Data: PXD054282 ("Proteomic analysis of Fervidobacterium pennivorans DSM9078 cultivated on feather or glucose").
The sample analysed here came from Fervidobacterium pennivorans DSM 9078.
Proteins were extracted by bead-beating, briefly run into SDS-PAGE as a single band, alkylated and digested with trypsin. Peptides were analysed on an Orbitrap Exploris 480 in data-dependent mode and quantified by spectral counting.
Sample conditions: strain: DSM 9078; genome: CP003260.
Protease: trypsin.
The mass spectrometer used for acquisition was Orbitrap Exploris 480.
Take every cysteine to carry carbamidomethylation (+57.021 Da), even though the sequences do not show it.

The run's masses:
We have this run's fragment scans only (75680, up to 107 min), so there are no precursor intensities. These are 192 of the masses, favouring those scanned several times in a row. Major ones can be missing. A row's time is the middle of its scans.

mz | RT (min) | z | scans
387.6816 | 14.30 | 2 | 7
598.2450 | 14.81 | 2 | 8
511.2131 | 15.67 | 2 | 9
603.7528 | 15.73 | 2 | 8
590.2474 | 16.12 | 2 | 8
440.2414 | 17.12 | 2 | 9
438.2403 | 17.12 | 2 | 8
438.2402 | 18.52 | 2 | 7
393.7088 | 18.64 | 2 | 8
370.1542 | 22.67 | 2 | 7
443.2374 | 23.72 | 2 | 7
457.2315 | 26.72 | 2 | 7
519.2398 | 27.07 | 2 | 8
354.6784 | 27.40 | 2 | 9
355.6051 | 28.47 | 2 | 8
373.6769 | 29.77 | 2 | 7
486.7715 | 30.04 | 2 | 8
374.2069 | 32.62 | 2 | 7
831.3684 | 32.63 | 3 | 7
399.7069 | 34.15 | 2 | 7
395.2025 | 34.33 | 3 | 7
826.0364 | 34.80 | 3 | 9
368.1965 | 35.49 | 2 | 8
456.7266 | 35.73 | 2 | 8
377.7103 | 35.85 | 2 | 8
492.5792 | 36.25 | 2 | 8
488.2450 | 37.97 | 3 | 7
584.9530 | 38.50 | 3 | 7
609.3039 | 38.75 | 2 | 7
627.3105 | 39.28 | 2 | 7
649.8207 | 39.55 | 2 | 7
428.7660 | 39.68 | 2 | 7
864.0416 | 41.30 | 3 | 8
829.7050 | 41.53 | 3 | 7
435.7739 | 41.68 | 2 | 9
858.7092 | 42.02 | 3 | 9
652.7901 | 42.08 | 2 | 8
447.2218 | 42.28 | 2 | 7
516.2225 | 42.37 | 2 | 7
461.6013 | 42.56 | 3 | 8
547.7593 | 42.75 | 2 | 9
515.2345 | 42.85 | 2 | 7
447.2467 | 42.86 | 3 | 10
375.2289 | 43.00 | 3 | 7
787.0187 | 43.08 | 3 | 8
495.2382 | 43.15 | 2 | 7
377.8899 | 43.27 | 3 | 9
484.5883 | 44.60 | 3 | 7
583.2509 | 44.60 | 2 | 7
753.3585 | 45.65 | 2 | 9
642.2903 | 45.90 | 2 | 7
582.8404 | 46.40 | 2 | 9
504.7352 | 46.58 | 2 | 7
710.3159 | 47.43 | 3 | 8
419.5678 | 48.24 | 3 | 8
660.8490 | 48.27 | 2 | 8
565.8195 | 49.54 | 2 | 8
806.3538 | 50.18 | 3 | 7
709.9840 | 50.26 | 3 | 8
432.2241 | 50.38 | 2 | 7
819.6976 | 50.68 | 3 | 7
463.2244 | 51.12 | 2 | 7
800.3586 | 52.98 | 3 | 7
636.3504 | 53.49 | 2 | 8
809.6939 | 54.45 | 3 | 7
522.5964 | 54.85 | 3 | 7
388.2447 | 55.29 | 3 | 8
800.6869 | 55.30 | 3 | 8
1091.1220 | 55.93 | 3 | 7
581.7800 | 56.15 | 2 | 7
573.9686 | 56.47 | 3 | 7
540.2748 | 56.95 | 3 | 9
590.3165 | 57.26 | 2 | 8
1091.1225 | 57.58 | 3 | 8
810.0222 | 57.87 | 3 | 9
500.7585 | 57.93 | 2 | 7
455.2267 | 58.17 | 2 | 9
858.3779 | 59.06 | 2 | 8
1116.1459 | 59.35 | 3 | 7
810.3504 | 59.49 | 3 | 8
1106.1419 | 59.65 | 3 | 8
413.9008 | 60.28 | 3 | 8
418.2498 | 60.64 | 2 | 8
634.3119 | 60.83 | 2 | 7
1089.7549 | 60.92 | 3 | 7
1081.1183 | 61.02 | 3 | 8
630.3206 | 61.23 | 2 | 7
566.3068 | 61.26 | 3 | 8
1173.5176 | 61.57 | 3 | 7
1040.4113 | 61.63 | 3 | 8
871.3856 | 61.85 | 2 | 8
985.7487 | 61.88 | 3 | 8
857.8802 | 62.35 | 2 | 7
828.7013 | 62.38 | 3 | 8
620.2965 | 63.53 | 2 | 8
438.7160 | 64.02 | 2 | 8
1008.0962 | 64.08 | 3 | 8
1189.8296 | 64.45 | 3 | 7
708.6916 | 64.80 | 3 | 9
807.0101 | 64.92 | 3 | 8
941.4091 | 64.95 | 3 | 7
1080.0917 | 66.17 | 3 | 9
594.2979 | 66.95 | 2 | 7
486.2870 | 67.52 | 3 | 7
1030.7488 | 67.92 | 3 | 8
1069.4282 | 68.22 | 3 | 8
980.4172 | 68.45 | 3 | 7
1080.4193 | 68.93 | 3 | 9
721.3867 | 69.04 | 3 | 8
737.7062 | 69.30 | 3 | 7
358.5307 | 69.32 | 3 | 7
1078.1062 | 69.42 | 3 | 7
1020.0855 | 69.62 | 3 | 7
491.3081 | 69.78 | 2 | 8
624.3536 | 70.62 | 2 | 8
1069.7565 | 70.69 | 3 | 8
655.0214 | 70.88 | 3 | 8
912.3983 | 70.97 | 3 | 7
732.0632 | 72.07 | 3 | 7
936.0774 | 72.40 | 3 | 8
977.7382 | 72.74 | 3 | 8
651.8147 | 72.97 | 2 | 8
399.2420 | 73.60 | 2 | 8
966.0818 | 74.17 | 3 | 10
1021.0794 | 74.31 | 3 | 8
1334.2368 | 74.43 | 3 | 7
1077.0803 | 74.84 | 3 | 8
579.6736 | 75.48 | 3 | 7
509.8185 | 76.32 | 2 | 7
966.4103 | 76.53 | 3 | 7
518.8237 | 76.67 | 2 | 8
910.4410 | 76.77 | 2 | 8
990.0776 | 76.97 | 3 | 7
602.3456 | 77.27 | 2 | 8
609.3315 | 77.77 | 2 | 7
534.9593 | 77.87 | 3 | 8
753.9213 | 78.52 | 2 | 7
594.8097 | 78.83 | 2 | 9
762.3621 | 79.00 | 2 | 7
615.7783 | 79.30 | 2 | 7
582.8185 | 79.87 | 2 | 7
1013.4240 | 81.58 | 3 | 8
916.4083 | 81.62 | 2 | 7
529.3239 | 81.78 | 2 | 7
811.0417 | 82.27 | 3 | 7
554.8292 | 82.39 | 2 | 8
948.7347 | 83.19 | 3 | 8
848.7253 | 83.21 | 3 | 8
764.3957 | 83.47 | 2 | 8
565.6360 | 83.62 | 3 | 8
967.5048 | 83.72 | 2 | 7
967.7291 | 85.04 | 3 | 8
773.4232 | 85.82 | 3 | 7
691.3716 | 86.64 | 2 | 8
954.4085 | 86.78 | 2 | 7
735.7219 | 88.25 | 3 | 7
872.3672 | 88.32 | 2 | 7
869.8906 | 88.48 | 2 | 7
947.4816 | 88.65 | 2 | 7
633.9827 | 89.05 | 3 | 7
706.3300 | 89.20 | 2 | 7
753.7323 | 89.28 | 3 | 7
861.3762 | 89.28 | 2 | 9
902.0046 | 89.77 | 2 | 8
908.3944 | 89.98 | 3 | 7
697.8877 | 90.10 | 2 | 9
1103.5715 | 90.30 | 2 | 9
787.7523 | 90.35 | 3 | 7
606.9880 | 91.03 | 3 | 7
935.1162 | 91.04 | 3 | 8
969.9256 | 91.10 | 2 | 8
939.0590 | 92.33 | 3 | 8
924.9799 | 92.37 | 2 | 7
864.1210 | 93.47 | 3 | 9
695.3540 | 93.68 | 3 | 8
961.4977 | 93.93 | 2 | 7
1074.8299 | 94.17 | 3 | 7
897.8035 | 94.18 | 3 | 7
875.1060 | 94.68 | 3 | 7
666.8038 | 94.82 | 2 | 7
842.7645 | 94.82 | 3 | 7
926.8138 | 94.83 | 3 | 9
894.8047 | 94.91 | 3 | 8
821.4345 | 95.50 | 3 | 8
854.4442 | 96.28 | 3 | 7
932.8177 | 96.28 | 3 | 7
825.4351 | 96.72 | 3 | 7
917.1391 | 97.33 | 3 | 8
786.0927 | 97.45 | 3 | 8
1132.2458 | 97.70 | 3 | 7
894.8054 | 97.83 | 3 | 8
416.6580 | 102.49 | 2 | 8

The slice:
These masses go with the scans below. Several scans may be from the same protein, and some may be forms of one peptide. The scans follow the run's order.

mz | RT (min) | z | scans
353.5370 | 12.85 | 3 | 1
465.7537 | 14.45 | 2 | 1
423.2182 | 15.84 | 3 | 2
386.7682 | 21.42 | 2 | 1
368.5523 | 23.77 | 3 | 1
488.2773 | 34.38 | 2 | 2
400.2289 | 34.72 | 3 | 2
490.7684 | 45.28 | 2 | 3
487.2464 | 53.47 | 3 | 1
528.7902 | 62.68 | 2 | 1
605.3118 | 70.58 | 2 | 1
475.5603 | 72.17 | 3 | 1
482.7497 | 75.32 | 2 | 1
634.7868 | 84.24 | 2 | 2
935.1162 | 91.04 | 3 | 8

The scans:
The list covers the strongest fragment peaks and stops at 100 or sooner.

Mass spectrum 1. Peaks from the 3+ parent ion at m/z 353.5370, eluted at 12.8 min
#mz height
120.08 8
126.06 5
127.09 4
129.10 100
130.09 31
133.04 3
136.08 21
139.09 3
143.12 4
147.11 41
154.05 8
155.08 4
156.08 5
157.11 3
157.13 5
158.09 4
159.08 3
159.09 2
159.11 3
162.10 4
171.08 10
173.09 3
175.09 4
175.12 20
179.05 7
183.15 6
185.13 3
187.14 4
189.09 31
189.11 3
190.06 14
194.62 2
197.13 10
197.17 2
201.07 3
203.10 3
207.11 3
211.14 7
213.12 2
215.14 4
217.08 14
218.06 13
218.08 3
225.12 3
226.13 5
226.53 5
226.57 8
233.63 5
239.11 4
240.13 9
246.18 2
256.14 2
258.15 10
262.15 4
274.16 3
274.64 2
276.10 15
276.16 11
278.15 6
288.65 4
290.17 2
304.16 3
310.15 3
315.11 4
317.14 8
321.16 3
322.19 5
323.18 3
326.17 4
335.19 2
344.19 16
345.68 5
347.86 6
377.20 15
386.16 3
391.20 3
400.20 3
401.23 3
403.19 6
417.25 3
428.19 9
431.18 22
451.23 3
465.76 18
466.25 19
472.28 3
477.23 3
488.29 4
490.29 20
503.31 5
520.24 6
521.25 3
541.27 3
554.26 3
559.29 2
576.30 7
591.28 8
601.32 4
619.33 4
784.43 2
Likeliest peptide: KEREVIER (prob. 0.90)
Fragment assignments: 175.12 (y1) | 304.16 (y2) | 417.25 (y3) | 323.18 (y5++) | 401.23 (y6++) | 465.76 (y7++) | 258.15 (b2) | 157.11 (y1-H2O) | 158.09 (y1-NH3) | 784.43 (y6-NH3) | 240.13 (b2-H2O) | 347.86 (parent-NH3+++)

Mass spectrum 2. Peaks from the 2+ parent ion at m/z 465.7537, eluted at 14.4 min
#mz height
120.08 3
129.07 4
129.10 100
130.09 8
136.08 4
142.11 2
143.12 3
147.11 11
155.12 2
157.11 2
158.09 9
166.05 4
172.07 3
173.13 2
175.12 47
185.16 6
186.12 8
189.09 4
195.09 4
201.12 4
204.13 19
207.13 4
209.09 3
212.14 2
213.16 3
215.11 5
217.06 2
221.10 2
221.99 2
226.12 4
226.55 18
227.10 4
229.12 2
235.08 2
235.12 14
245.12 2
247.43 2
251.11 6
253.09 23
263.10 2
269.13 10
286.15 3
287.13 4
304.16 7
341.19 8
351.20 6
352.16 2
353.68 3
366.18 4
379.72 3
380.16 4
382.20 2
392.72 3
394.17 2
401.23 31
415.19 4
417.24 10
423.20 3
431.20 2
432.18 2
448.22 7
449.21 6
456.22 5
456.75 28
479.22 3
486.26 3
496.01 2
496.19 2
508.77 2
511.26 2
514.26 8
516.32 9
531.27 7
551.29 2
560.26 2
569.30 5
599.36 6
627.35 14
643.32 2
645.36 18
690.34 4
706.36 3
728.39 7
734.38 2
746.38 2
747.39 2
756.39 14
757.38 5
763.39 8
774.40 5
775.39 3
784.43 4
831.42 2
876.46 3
Relative to scan 1, the neutral mass is about 128.10 Da lighter. The peaks in common include scan 1's y1, y2, y3 and y6++.
Likeliest peptide: EREVIER (prob. 0.99)
Fragment assignments: 175.12 (y1) | 304.16 (y2) | 417.24 (y3) | 516.32 (y4) | 645.36 (y5) | 401.23 (y6++) | 286.15 (b2) | 415.19 (b3) | 514.26 (b4) | 627.35 (b5) | 756.39 (b6) | 157.11 (y1-H2O) | 158.09 (y1-NH3) | 287.13 (y2-NH3) | 784.43 (y6-NH3) | 392.72 (y6-NH3++) | 269.13 (b2-NH3) | 599.36 (a5) | 728.39 (a6) | 456.75 (parent-H2O++)

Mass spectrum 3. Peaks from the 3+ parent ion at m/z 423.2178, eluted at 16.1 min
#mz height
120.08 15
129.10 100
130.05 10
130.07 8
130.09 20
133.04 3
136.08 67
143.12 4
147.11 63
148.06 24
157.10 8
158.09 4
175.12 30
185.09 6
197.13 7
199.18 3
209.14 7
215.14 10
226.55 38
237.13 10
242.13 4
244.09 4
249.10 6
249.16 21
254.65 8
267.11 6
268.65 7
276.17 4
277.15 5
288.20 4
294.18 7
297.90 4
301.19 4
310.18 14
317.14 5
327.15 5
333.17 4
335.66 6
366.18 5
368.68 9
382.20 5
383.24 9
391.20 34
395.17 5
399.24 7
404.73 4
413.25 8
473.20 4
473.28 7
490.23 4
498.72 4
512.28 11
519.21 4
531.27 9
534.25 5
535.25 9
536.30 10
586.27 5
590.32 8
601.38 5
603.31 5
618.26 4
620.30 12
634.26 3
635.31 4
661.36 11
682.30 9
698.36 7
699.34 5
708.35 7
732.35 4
Likeliest peptide: RIEHEADELR (prob. 0.90)
Fragment assignments: 175.12 (y1) | 288.20 (y2) | 603.31 (y5) | 732.35 (y6) | 399.24 (b3) | 536.30 (b4) | 268.65 (b4++) | 333.17 (b5++) | 158.09 (y1-NH3)

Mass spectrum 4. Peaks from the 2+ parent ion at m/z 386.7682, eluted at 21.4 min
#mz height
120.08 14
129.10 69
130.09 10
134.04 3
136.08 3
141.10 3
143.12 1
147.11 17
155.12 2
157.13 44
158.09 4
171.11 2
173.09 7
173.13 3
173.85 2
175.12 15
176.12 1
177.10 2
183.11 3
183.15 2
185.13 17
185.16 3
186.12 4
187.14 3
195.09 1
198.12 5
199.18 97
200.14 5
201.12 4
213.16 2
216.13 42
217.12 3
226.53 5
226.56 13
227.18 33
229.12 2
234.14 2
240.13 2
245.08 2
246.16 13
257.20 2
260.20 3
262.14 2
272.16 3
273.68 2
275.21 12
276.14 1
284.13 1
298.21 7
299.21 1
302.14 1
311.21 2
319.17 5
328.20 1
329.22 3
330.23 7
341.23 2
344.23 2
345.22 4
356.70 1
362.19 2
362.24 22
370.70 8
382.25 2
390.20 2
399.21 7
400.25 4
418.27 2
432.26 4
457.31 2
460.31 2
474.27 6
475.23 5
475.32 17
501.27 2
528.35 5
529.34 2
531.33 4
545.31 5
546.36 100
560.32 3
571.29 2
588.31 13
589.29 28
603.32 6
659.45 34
Likeliest peptide: LLALSKK (prob. 0.95)
Fragment assignments: 147.11 (y1) | 275.21 (y2) | 362.24 (y3) | 475.32 (y4) | 546.36 (y5) | 273.68 (y5++) | 659.45 (y6) | 330.23 (y6++) | 227.18 (b2) | 298.21 (b3) | 129.10 (y1-H2O) | 130.09 (y1-NH3) | 257.20 (y2-H2O) | 344.23 (y3-H2O) | 457.31 (y4-H2O) | 528.35 (y5-H2O) | 199.18 (a2) | 157.13 (internal LA-CO) | 173.13 (internal LS-CO) | 183.11 (internal LS-H2O) | 185.13 (internal LA) | 198.12 (internal SK-H2O) | 201.12 (internal LS) | 216.13 (internal SK) | 272.16 (internal ALS) | 329.22 (internal LSK) | 400.25 (internal ALSK)

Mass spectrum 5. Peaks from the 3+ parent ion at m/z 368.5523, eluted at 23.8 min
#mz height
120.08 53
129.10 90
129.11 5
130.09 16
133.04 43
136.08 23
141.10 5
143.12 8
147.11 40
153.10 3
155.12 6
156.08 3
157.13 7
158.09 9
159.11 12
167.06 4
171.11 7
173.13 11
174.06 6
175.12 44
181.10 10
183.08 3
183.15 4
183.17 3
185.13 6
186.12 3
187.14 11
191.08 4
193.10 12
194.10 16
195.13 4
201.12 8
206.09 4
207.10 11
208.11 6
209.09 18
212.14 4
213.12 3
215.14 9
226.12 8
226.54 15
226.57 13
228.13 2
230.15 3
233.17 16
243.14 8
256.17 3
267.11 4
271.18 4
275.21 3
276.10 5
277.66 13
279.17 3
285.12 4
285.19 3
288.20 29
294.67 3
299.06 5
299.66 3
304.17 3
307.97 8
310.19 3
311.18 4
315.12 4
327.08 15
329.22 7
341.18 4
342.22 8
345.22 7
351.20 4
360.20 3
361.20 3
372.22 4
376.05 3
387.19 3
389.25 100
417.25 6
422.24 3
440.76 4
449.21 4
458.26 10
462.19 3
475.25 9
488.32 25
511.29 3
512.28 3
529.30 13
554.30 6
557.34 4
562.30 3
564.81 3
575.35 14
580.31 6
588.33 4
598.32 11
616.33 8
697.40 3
Likeliest peptide: KTVEASVTLR (prob. 0.99)
Fragment assignments: 175.12 (y1) | 288.20 (y2) | 389.25 (y3) | 195.13 (y3++) | 488.32 (y4) | 575.35 (y5) | 230.15 (b2) | 329.22 (b3) | 458.26 (b4) | 529.30 (b5) | 616.33 (b6) | 158.09 (y1-NH3) | 271.18 (y2-NH3) | 372.22 (y3-NH3) | 186.12 (y3-H2O++) | 557.34 (y5-H2O) | 279.17 (y5-H2O++) | 212.14 (b2-H2O) | 213.12 (b2-NH3) | 511.29 (b5-H2O) | 598.32 (b6-H2O) | 299.66 (b6-H2O++) | 588.33 (a6) | 387.19 (internal VEAS) | 129.11 (R immonium)

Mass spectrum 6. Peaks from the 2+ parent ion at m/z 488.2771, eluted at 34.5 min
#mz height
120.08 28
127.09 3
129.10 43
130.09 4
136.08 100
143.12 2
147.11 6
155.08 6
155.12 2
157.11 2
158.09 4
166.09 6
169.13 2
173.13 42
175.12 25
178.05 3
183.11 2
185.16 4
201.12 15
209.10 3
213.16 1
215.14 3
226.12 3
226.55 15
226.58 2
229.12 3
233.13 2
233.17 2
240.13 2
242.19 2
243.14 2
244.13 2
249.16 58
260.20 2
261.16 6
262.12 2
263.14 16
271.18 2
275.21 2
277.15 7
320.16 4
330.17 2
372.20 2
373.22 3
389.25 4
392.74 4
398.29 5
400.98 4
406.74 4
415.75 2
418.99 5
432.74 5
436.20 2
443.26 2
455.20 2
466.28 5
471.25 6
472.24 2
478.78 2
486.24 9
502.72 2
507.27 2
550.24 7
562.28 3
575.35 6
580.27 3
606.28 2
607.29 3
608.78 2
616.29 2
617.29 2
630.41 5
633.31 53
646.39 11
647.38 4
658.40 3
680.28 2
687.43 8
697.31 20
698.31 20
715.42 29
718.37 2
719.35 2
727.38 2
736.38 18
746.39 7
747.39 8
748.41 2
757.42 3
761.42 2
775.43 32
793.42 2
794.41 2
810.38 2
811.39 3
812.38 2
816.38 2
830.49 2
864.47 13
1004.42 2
Compared with scan 5, the neutral mass is about 128.10 Da lighter. The peaks in common include that scan's y1, y3 and y5. Shifted by that mass: that scan's b3 to 201.12 (b2 here), b4 to 330.17 (b3 here).
Likeliest peptide: TVEASVTLR (prob. 0.95)
Fragment assignments: 175.12 (y1) | 389.25 (y3) | 575.35 (y5) | 646.39 (y6) | 775.43 (y7) | 201.12 (b2) | 330.17 (b3) | 157.11 (y1-H2O) | 158.09 (y1-NH3) | 271.18 (y2-NH3) | 757.42 (y7-H2O) | 183.11 (b2-H2O) | 173.13 (a2)

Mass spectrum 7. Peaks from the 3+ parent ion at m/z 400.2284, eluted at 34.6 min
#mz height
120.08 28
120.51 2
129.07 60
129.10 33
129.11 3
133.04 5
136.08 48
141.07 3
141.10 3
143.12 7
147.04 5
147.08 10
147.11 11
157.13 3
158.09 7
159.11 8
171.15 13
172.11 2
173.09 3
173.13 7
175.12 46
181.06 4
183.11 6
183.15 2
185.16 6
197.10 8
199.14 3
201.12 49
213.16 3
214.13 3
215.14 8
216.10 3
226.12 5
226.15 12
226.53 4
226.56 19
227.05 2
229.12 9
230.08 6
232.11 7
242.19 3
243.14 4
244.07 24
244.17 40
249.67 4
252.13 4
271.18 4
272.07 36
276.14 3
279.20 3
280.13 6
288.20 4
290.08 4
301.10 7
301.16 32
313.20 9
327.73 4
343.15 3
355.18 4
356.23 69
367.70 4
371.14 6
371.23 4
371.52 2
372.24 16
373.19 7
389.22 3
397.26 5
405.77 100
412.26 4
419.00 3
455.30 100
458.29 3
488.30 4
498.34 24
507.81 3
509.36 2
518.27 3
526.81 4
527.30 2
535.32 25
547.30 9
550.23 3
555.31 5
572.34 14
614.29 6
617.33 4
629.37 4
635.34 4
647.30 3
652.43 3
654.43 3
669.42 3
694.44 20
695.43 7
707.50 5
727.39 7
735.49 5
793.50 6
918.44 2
Likeliest peptide: ECVVGRPILR (prob. 0.99)
Fragment assignments: 175.12 (y1) | 288.20 (y2) | 498.34 (y4) | 249.67 (y4++) | 327.73 (y5++) | 356.23 (y6++) | 405.77 (y7++) | 455.30 (y8++) | 535.32 (y9++) | 290.08 (b2) | 158.09 (y1-NH3) | 271.18 (y2-NH3) | 694.44 (y6-NH3) | 793.50 (y7-NH3) | 397.26 (y7-NH3++) | 526.81 (y9-NH3++) | 272.07 (b2-H2O) | 371.14 (b3-H2O) | 171.15 (internal VV-CO) | 199.14 (internal VV) | 214.13 (internal GR) | 313.20 (internal VGR) | 412.26 (internal VVGR) | 129.11 (R immonium) | 133.04 (C(cam) immonium)

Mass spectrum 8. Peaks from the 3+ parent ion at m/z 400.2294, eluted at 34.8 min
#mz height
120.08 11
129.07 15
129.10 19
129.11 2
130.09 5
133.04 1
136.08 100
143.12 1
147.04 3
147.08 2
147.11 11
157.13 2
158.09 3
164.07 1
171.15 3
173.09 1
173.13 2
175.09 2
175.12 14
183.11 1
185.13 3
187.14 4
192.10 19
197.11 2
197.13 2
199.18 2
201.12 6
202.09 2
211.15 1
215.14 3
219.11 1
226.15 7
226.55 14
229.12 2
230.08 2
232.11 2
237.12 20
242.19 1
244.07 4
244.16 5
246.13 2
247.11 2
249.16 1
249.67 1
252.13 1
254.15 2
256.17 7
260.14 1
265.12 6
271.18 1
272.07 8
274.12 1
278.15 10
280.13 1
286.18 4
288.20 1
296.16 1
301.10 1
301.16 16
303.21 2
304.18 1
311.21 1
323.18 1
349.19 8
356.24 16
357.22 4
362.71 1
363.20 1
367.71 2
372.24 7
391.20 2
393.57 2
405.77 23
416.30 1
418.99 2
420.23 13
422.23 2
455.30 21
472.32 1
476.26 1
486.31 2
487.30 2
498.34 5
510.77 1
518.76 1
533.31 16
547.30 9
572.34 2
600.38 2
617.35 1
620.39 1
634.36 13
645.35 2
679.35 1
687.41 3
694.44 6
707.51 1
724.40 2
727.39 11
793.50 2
Same precursor as scan 7 and at about the same time. Recurring here: scan 7's y1, y2, y4, y4++, y6++, y7++ and y8++.
Likeliest peptide: ECVVGRPILR (prob. 0.99)
Fragment assignments: 175.12 (y1) | 288.20 (y2) | 498.34 (y4) | 249.67 (y4++) | 356.24 (y6++) | 405.77 (y7++) | 455.30 (y8++) | 357.22 (y9+++) | 158.09 (y1-NH3) | 271.18 (y2-NH3) | 694.44 (y6-NH3) | 793.50 (y7-NH3) | 272.07 (b2-H2O) | 129.11 (R immonium) | 133.04 (C(cam) immonium)
Likely interfering peptide: YTIAAMK, charge 2, m/z 399.22; its peaks: 147.11 (y1) | 265.12 (b2) | 278.15 (y2) | 349.19 (y3) | 420.23 (y4) | 533.31 (y5) | 634.36 (y6)

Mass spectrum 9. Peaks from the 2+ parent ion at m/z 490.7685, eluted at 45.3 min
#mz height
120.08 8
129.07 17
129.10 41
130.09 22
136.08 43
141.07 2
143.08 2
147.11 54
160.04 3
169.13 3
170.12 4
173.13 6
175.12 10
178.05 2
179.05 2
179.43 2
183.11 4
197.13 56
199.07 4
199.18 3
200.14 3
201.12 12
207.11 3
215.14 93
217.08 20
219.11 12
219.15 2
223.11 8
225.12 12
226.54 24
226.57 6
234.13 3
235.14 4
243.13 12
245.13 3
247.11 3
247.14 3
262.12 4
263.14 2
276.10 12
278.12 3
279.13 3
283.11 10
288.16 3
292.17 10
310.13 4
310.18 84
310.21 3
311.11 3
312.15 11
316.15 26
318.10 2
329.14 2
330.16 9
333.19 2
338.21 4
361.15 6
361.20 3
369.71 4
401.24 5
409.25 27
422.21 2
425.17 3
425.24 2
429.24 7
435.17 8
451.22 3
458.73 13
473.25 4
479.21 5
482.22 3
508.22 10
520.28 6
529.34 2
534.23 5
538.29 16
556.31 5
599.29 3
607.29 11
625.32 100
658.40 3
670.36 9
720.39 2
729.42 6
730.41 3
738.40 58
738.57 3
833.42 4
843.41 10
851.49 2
Likeliest peptide: EIISEVYK (prob. 0.99)
Fragment assignments: 147.11 (y1) | 310.18 (y2) | 409.25 (y3) | 538.29 (y4) | 625.32 (y5) | 738.40 (y6) | 369.71 (y6++) | 851.49 (y7) | 243.13 (b2) | 129.10 (y1-H2O) | 130.09 (y1-NH3) | 292.17 (y2-H2O) | 520.28 (y4-H2O) | 720.39 (y6-H2O) | 361.20 (y6-NH3++) | 225.12 (b2-H2O) | 338.21 (b3-H2O) | 425.24 (b4-H2O) | 215.14 (a2) | 173.13 (internal IS-CO) | 183.11 (internal IS-H2O) | 199.07 (internal SE-H2O) | 201.12 (internal IS) | 217.08 (internal SE) | 235.14 (internal VY-CO) | 263.14 (internal VY) | 312.15 (internal ISE-H2O) | 316.15 (internal SEV) | 330.16 (internal ISE) | 429.24 (internal ISEV) | 479.21 (internal SEVY) | 136.08 (Y immonium)

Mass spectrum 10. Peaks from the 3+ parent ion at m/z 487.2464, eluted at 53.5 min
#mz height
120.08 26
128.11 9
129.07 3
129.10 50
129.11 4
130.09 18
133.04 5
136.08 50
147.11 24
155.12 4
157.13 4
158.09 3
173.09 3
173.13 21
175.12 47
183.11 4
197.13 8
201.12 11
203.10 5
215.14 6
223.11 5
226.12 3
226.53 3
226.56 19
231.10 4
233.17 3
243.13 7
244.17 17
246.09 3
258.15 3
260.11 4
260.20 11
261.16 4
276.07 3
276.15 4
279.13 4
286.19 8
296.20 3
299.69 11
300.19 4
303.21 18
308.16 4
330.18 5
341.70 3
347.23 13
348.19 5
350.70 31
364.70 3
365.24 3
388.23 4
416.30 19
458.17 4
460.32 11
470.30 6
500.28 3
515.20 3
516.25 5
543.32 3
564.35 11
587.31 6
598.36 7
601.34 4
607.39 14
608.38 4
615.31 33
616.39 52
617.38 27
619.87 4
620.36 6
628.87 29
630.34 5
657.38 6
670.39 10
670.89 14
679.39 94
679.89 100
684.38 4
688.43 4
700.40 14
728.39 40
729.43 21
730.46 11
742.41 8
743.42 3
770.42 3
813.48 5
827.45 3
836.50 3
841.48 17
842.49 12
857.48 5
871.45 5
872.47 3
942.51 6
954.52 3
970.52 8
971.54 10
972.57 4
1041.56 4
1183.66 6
Likeliest peptide: CDKAQSYFLSIK (prob. 0.99)
Fragment assignments: 147.11 (y1) | 260.20 (y2) | 347.23 (y3) | 460.32 (y4) | 607.39 (y5) | 857.48 (y7) | 276.07 (b2) | 129.10 (y1-H2O) | 130.09 (y1-NH3) | 458.17 (b4-NH3) | 133.04 (a1) | 120.08 (F immonium) | 136.08 (Y immonium)
Likely interfering peptide: VTEREILEAIKR, charge 3, m/z 486.29; its peaks: 175.12 (y1) | 201.12 (b2) | 303.21 (y2) | 416.30 (y3) | 615.31 (b5) | 728.39 (b6) | 841.48 (b7) | 970.52 (b8) | 1041.56 (b9)

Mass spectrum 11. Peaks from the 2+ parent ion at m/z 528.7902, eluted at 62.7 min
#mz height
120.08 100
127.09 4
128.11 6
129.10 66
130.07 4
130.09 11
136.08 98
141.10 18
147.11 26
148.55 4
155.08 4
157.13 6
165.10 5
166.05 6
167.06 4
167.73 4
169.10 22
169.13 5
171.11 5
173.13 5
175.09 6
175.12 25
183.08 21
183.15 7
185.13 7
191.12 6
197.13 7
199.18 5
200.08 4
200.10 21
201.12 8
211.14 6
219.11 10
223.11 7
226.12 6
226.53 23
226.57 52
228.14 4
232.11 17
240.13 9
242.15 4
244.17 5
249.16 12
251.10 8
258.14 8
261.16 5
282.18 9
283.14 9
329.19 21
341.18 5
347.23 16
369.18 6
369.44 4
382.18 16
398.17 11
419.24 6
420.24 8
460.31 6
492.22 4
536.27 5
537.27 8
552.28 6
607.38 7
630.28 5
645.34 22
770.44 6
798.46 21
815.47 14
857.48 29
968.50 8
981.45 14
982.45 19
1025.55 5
Compared with scan 10, the neutral mass is about 403.15 Da lighter. The peaks in common include scan 10's y1, y3, y4, y5 and y7.
Likeliest peptide: AQSYFLSIK (prob. 0.99)
Fragment assignments: 147.11 (y1) | 347.23 (y3) | 460.31 (y4) | 607.38 (y5) | 770.44 (y6) | 857.48 (y7) | 200.10 (b2) | 129.10 (y1-H2O) | 130.09 (y1-NH3) | 183.08 (b2-NH3) | 398.17 (internal SYF) | 120.08 (F immonium) | 136.08 (Y immonium)

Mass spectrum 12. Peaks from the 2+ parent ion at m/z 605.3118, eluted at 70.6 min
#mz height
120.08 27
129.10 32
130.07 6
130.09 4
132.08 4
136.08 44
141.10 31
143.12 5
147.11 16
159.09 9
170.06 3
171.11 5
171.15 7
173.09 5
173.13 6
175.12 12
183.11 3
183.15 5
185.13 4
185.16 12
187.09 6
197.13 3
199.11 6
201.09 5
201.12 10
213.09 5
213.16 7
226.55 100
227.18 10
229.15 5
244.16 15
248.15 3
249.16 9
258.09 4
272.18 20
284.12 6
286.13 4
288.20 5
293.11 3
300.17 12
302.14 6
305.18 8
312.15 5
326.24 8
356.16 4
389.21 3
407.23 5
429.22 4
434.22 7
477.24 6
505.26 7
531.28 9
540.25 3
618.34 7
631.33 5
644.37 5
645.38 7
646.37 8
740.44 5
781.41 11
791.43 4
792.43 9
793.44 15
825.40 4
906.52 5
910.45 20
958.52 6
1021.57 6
Likeliest peptide: LWEYLAEASK (prob. 0.99)
Fragment assignments: 147.11 (y1) | 305.18 (y3) | 434.22 (y4) | 505.26 (y5) | 618.34 (y6) | 781.41 (y7) | 910.45 (y8) | 300.17 (b2) | 129.10 (y1-H2O) | 130.09 (y1-NH3) | 540.25 (y9-NH3++) | 272.18 (a2) | 136.08 (Y immonium) | 159.09 (W immonium)

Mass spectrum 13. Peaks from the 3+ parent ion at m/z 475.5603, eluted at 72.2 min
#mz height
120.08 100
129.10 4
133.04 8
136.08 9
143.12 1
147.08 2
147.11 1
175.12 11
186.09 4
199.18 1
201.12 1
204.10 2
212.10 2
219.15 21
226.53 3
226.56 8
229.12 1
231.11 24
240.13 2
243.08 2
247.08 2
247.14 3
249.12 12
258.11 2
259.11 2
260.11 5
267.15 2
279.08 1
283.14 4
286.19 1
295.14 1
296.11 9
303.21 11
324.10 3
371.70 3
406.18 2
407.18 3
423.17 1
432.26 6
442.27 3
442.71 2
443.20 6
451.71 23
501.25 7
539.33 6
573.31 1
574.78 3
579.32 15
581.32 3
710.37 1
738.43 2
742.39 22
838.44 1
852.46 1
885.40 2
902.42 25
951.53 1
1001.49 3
Likeliest peptide: EFFVCYFEKR (prob. 0.99)
Fragment assignments: 175.12 (y1) | 303.21 (y2) | 432.26 (y3) | 579.32 (y4) | 742.39 (y5) | 371.70 (y5++) | 902.42 (y6) | 451.71 (y6++) | 1001.49 (y7) | 501.25 (y7++) | 574.78 (y8++) | 286.19 (y2-NH3) | 442.71 (y6-H2O++) | 443.20 (y6-NH3++) | 259.11 (b2-H2O) | 406.18 (b3-H2O) | 249.12 (a2) | 219.15 (internal FV-CO) | 247.14 (internal FV) | 260.11 (internal VC) | 267.15 (internal FF-CO) | 295.14 (internal FF) | 296.11 (internal CY-CO) | 324.10 (internal CY) | 407.18 (internal FVC) | 423.17 (internal VCY) | 120.08 (F immonium) | 133.04 (C(cam) immonium) | 136.08 (Y immonium)

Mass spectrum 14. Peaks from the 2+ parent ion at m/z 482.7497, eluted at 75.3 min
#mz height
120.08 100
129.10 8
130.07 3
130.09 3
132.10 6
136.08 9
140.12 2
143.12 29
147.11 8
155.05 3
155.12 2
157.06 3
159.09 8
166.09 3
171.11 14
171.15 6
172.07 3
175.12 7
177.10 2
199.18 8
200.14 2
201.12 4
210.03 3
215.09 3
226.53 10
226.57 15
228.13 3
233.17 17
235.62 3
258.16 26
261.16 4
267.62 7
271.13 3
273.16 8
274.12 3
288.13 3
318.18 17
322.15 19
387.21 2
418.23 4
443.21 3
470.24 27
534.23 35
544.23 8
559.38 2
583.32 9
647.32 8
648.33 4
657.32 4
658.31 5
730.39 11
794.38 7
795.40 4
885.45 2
Likeliest peptide: GLFLPDM(+15.99)R (prob. 0.99)
Fragment assignments: 175.12 (y1) | 322.15 (y2) | 534.23 (y4) | 267.62 (y4++) | 647.32 (y5) | 794.38 (y6) | 171.11 (b2) | 318.18 (b3) | 258.16 (y2-CH4SO) | 470.24 (y4-CH4SO) | 235.62 (y4-CH4SO++) | 583.32 (y5-CH4SO) | 143.12 (a2) | 233.17 (internal LF-CO) | 261.16 (internal LF) | 120.08 (F immonium)

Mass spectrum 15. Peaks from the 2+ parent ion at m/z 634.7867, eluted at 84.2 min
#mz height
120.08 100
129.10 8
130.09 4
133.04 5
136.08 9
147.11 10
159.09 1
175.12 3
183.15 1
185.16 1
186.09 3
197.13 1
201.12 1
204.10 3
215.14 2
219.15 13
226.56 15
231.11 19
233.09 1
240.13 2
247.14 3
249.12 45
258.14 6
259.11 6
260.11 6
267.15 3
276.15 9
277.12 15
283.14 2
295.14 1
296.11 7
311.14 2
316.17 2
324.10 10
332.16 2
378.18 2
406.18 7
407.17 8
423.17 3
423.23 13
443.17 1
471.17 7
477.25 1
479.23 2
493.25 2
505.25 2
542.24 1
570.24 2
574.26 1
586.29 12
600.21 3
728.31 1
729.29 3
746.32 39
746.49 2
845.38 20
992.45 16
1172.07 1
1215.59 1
Compared with scan 13, the neutral mass is about 156.10 Da lighter. Moved by the same mass: that scan's y2 to 147.11 (y1 here), y3 to 276.15 (y2 here), y4 to 423.23 (y3 here), y5 to 586.29 (y4 here), y6 to 746.32 (y5 here).
Likeliest peptide: EFFVCYFEK (prob. 0.99)
Fragment assignments: 147.11 (y1) | 276.15 (y2) | 423.23 (y3) | 586.29 (y4) | 746.32 (y5) | 845.38 (y6) | 992.45 (y7) | 277.12 (b2) | 129.10 (y1-H2O) | 130.09 (y1-NH3) | 258.14 (y2-H2O) | 728.31 (y5-H2O) | 729.29 (y5-NH3) | 259.11 (b2-H2O) | 406.18 (b3-H2O) | 505.25 (b4-H2O) | 249.12 (a2) | 219.15 (internal FV-CO) | 247.14 (internal FV) | 260.11 (internal VC) | 267.15 (internal FF-CO) | 283.14 (internal YF-CO) | 295.14 (internal FF) | 296.11 (internal CY-CO) | 311.14 (internal YF) | 324.10 (internal CY) | 407.17 (internal FVC) | 423.17 (internal VCY) | 471.17 (internal CYF) | 570.24 (internal FVCY) | 600.21 (internal CYFE) | 120.08 (F immonium) | 133.04 (C(cam) immonium) | 136.08 (Y immonium)

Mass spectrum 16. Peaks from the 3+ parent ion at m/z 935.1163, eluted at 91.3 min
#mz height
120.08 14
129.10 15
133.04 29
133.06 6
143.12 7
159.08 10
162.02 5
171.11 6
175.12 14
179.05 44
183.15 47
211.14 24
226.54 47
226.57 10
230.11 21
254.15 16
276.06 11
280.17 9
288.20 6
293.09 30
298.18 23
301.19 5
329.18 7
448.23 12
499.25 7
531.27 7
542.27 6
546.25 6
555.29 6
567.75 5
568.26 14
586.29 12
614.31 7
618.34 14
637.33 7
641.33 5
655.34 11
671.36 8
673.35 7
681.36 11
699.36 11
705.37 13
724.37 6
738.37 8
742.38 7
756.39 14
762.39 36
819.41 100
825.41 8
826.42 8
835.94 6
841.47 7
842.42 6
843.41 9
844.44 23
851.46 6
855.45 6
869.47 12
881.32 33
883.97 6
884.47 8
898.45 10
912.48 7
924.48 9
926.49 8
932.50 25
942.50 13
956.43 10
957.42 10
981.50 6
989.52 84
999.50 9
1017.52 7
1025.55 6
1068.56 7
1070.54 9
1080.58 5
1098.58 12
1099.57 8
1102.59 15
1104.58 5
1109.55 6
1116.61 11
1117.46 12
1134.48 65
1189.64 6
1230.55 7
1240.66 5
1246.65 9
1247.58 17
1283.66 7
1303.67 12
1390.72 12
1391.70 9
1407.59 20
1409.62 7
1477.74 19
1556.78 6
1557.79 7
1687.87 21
Likeliest peptide: none found

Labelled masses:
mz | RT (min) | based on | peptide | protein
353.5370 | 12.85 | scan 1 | KEREVIER | TIGR00153 family protein (H9UE64)
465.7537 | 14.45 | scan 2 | EREVIER | TIGR00153 family protein (H9UE64)
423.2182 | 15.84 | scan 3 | RIEHEADELR | TIGR00153 family protein (H9UE64)
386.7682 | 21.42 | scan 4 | LLALSKK | TIGR00153 family protein (H9UE64)
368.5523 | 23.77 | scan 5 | KTVEASVTLR | TIGR00153 family protein (H9UE64)
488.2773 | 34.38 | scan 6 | TVEASVTLR | TIGR00153 family protein (H9UE64)
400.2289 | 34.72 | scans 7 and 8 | ECVVGRPILR | Signal peptidase I (H9UBZ6)
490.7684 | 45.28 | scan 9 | EIISEVYK | TIGR00153 family protein (H9UE64)
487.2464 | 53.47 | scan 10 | CDKAQSYFLSIK | TIGR00153 family protein (H9UE64)
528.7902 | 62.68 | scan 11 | AQSYFLSIK | TIGR00153 family protein (H9UE64)
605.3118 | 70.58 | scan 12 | LWEYLAEASK | Signal peptidase I (H9UBZ6)
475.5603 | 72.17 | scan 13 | EFFVCYFEKR | TIGR00153 family protein (H9UE64)
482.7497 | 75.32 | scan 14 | GLFLPDM(+15.99)R | TIGR00153 family protein (H9UE64)
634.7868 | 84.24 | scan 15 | EFFVCYFEK | TIGR00153 family protein (H9UE64)
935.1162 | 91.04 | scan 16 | unknown | -

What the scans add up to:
- Scans 1, 2, 3, 4, 5, 6, 9, 10, 11, 13, 14 and 15: 12 peptides of TIGR00153 family protein (Ferpe_1754, H9UE64). These scans cover residues 8-63 and 65-80 of its 215 residues.
- Scans 7, 8 and 12: 2 peptides of Signal peptidase I (Ferpe_0928, H9UBZ6). These scans cover residues 164-173 and 273-282 of its 300 residues.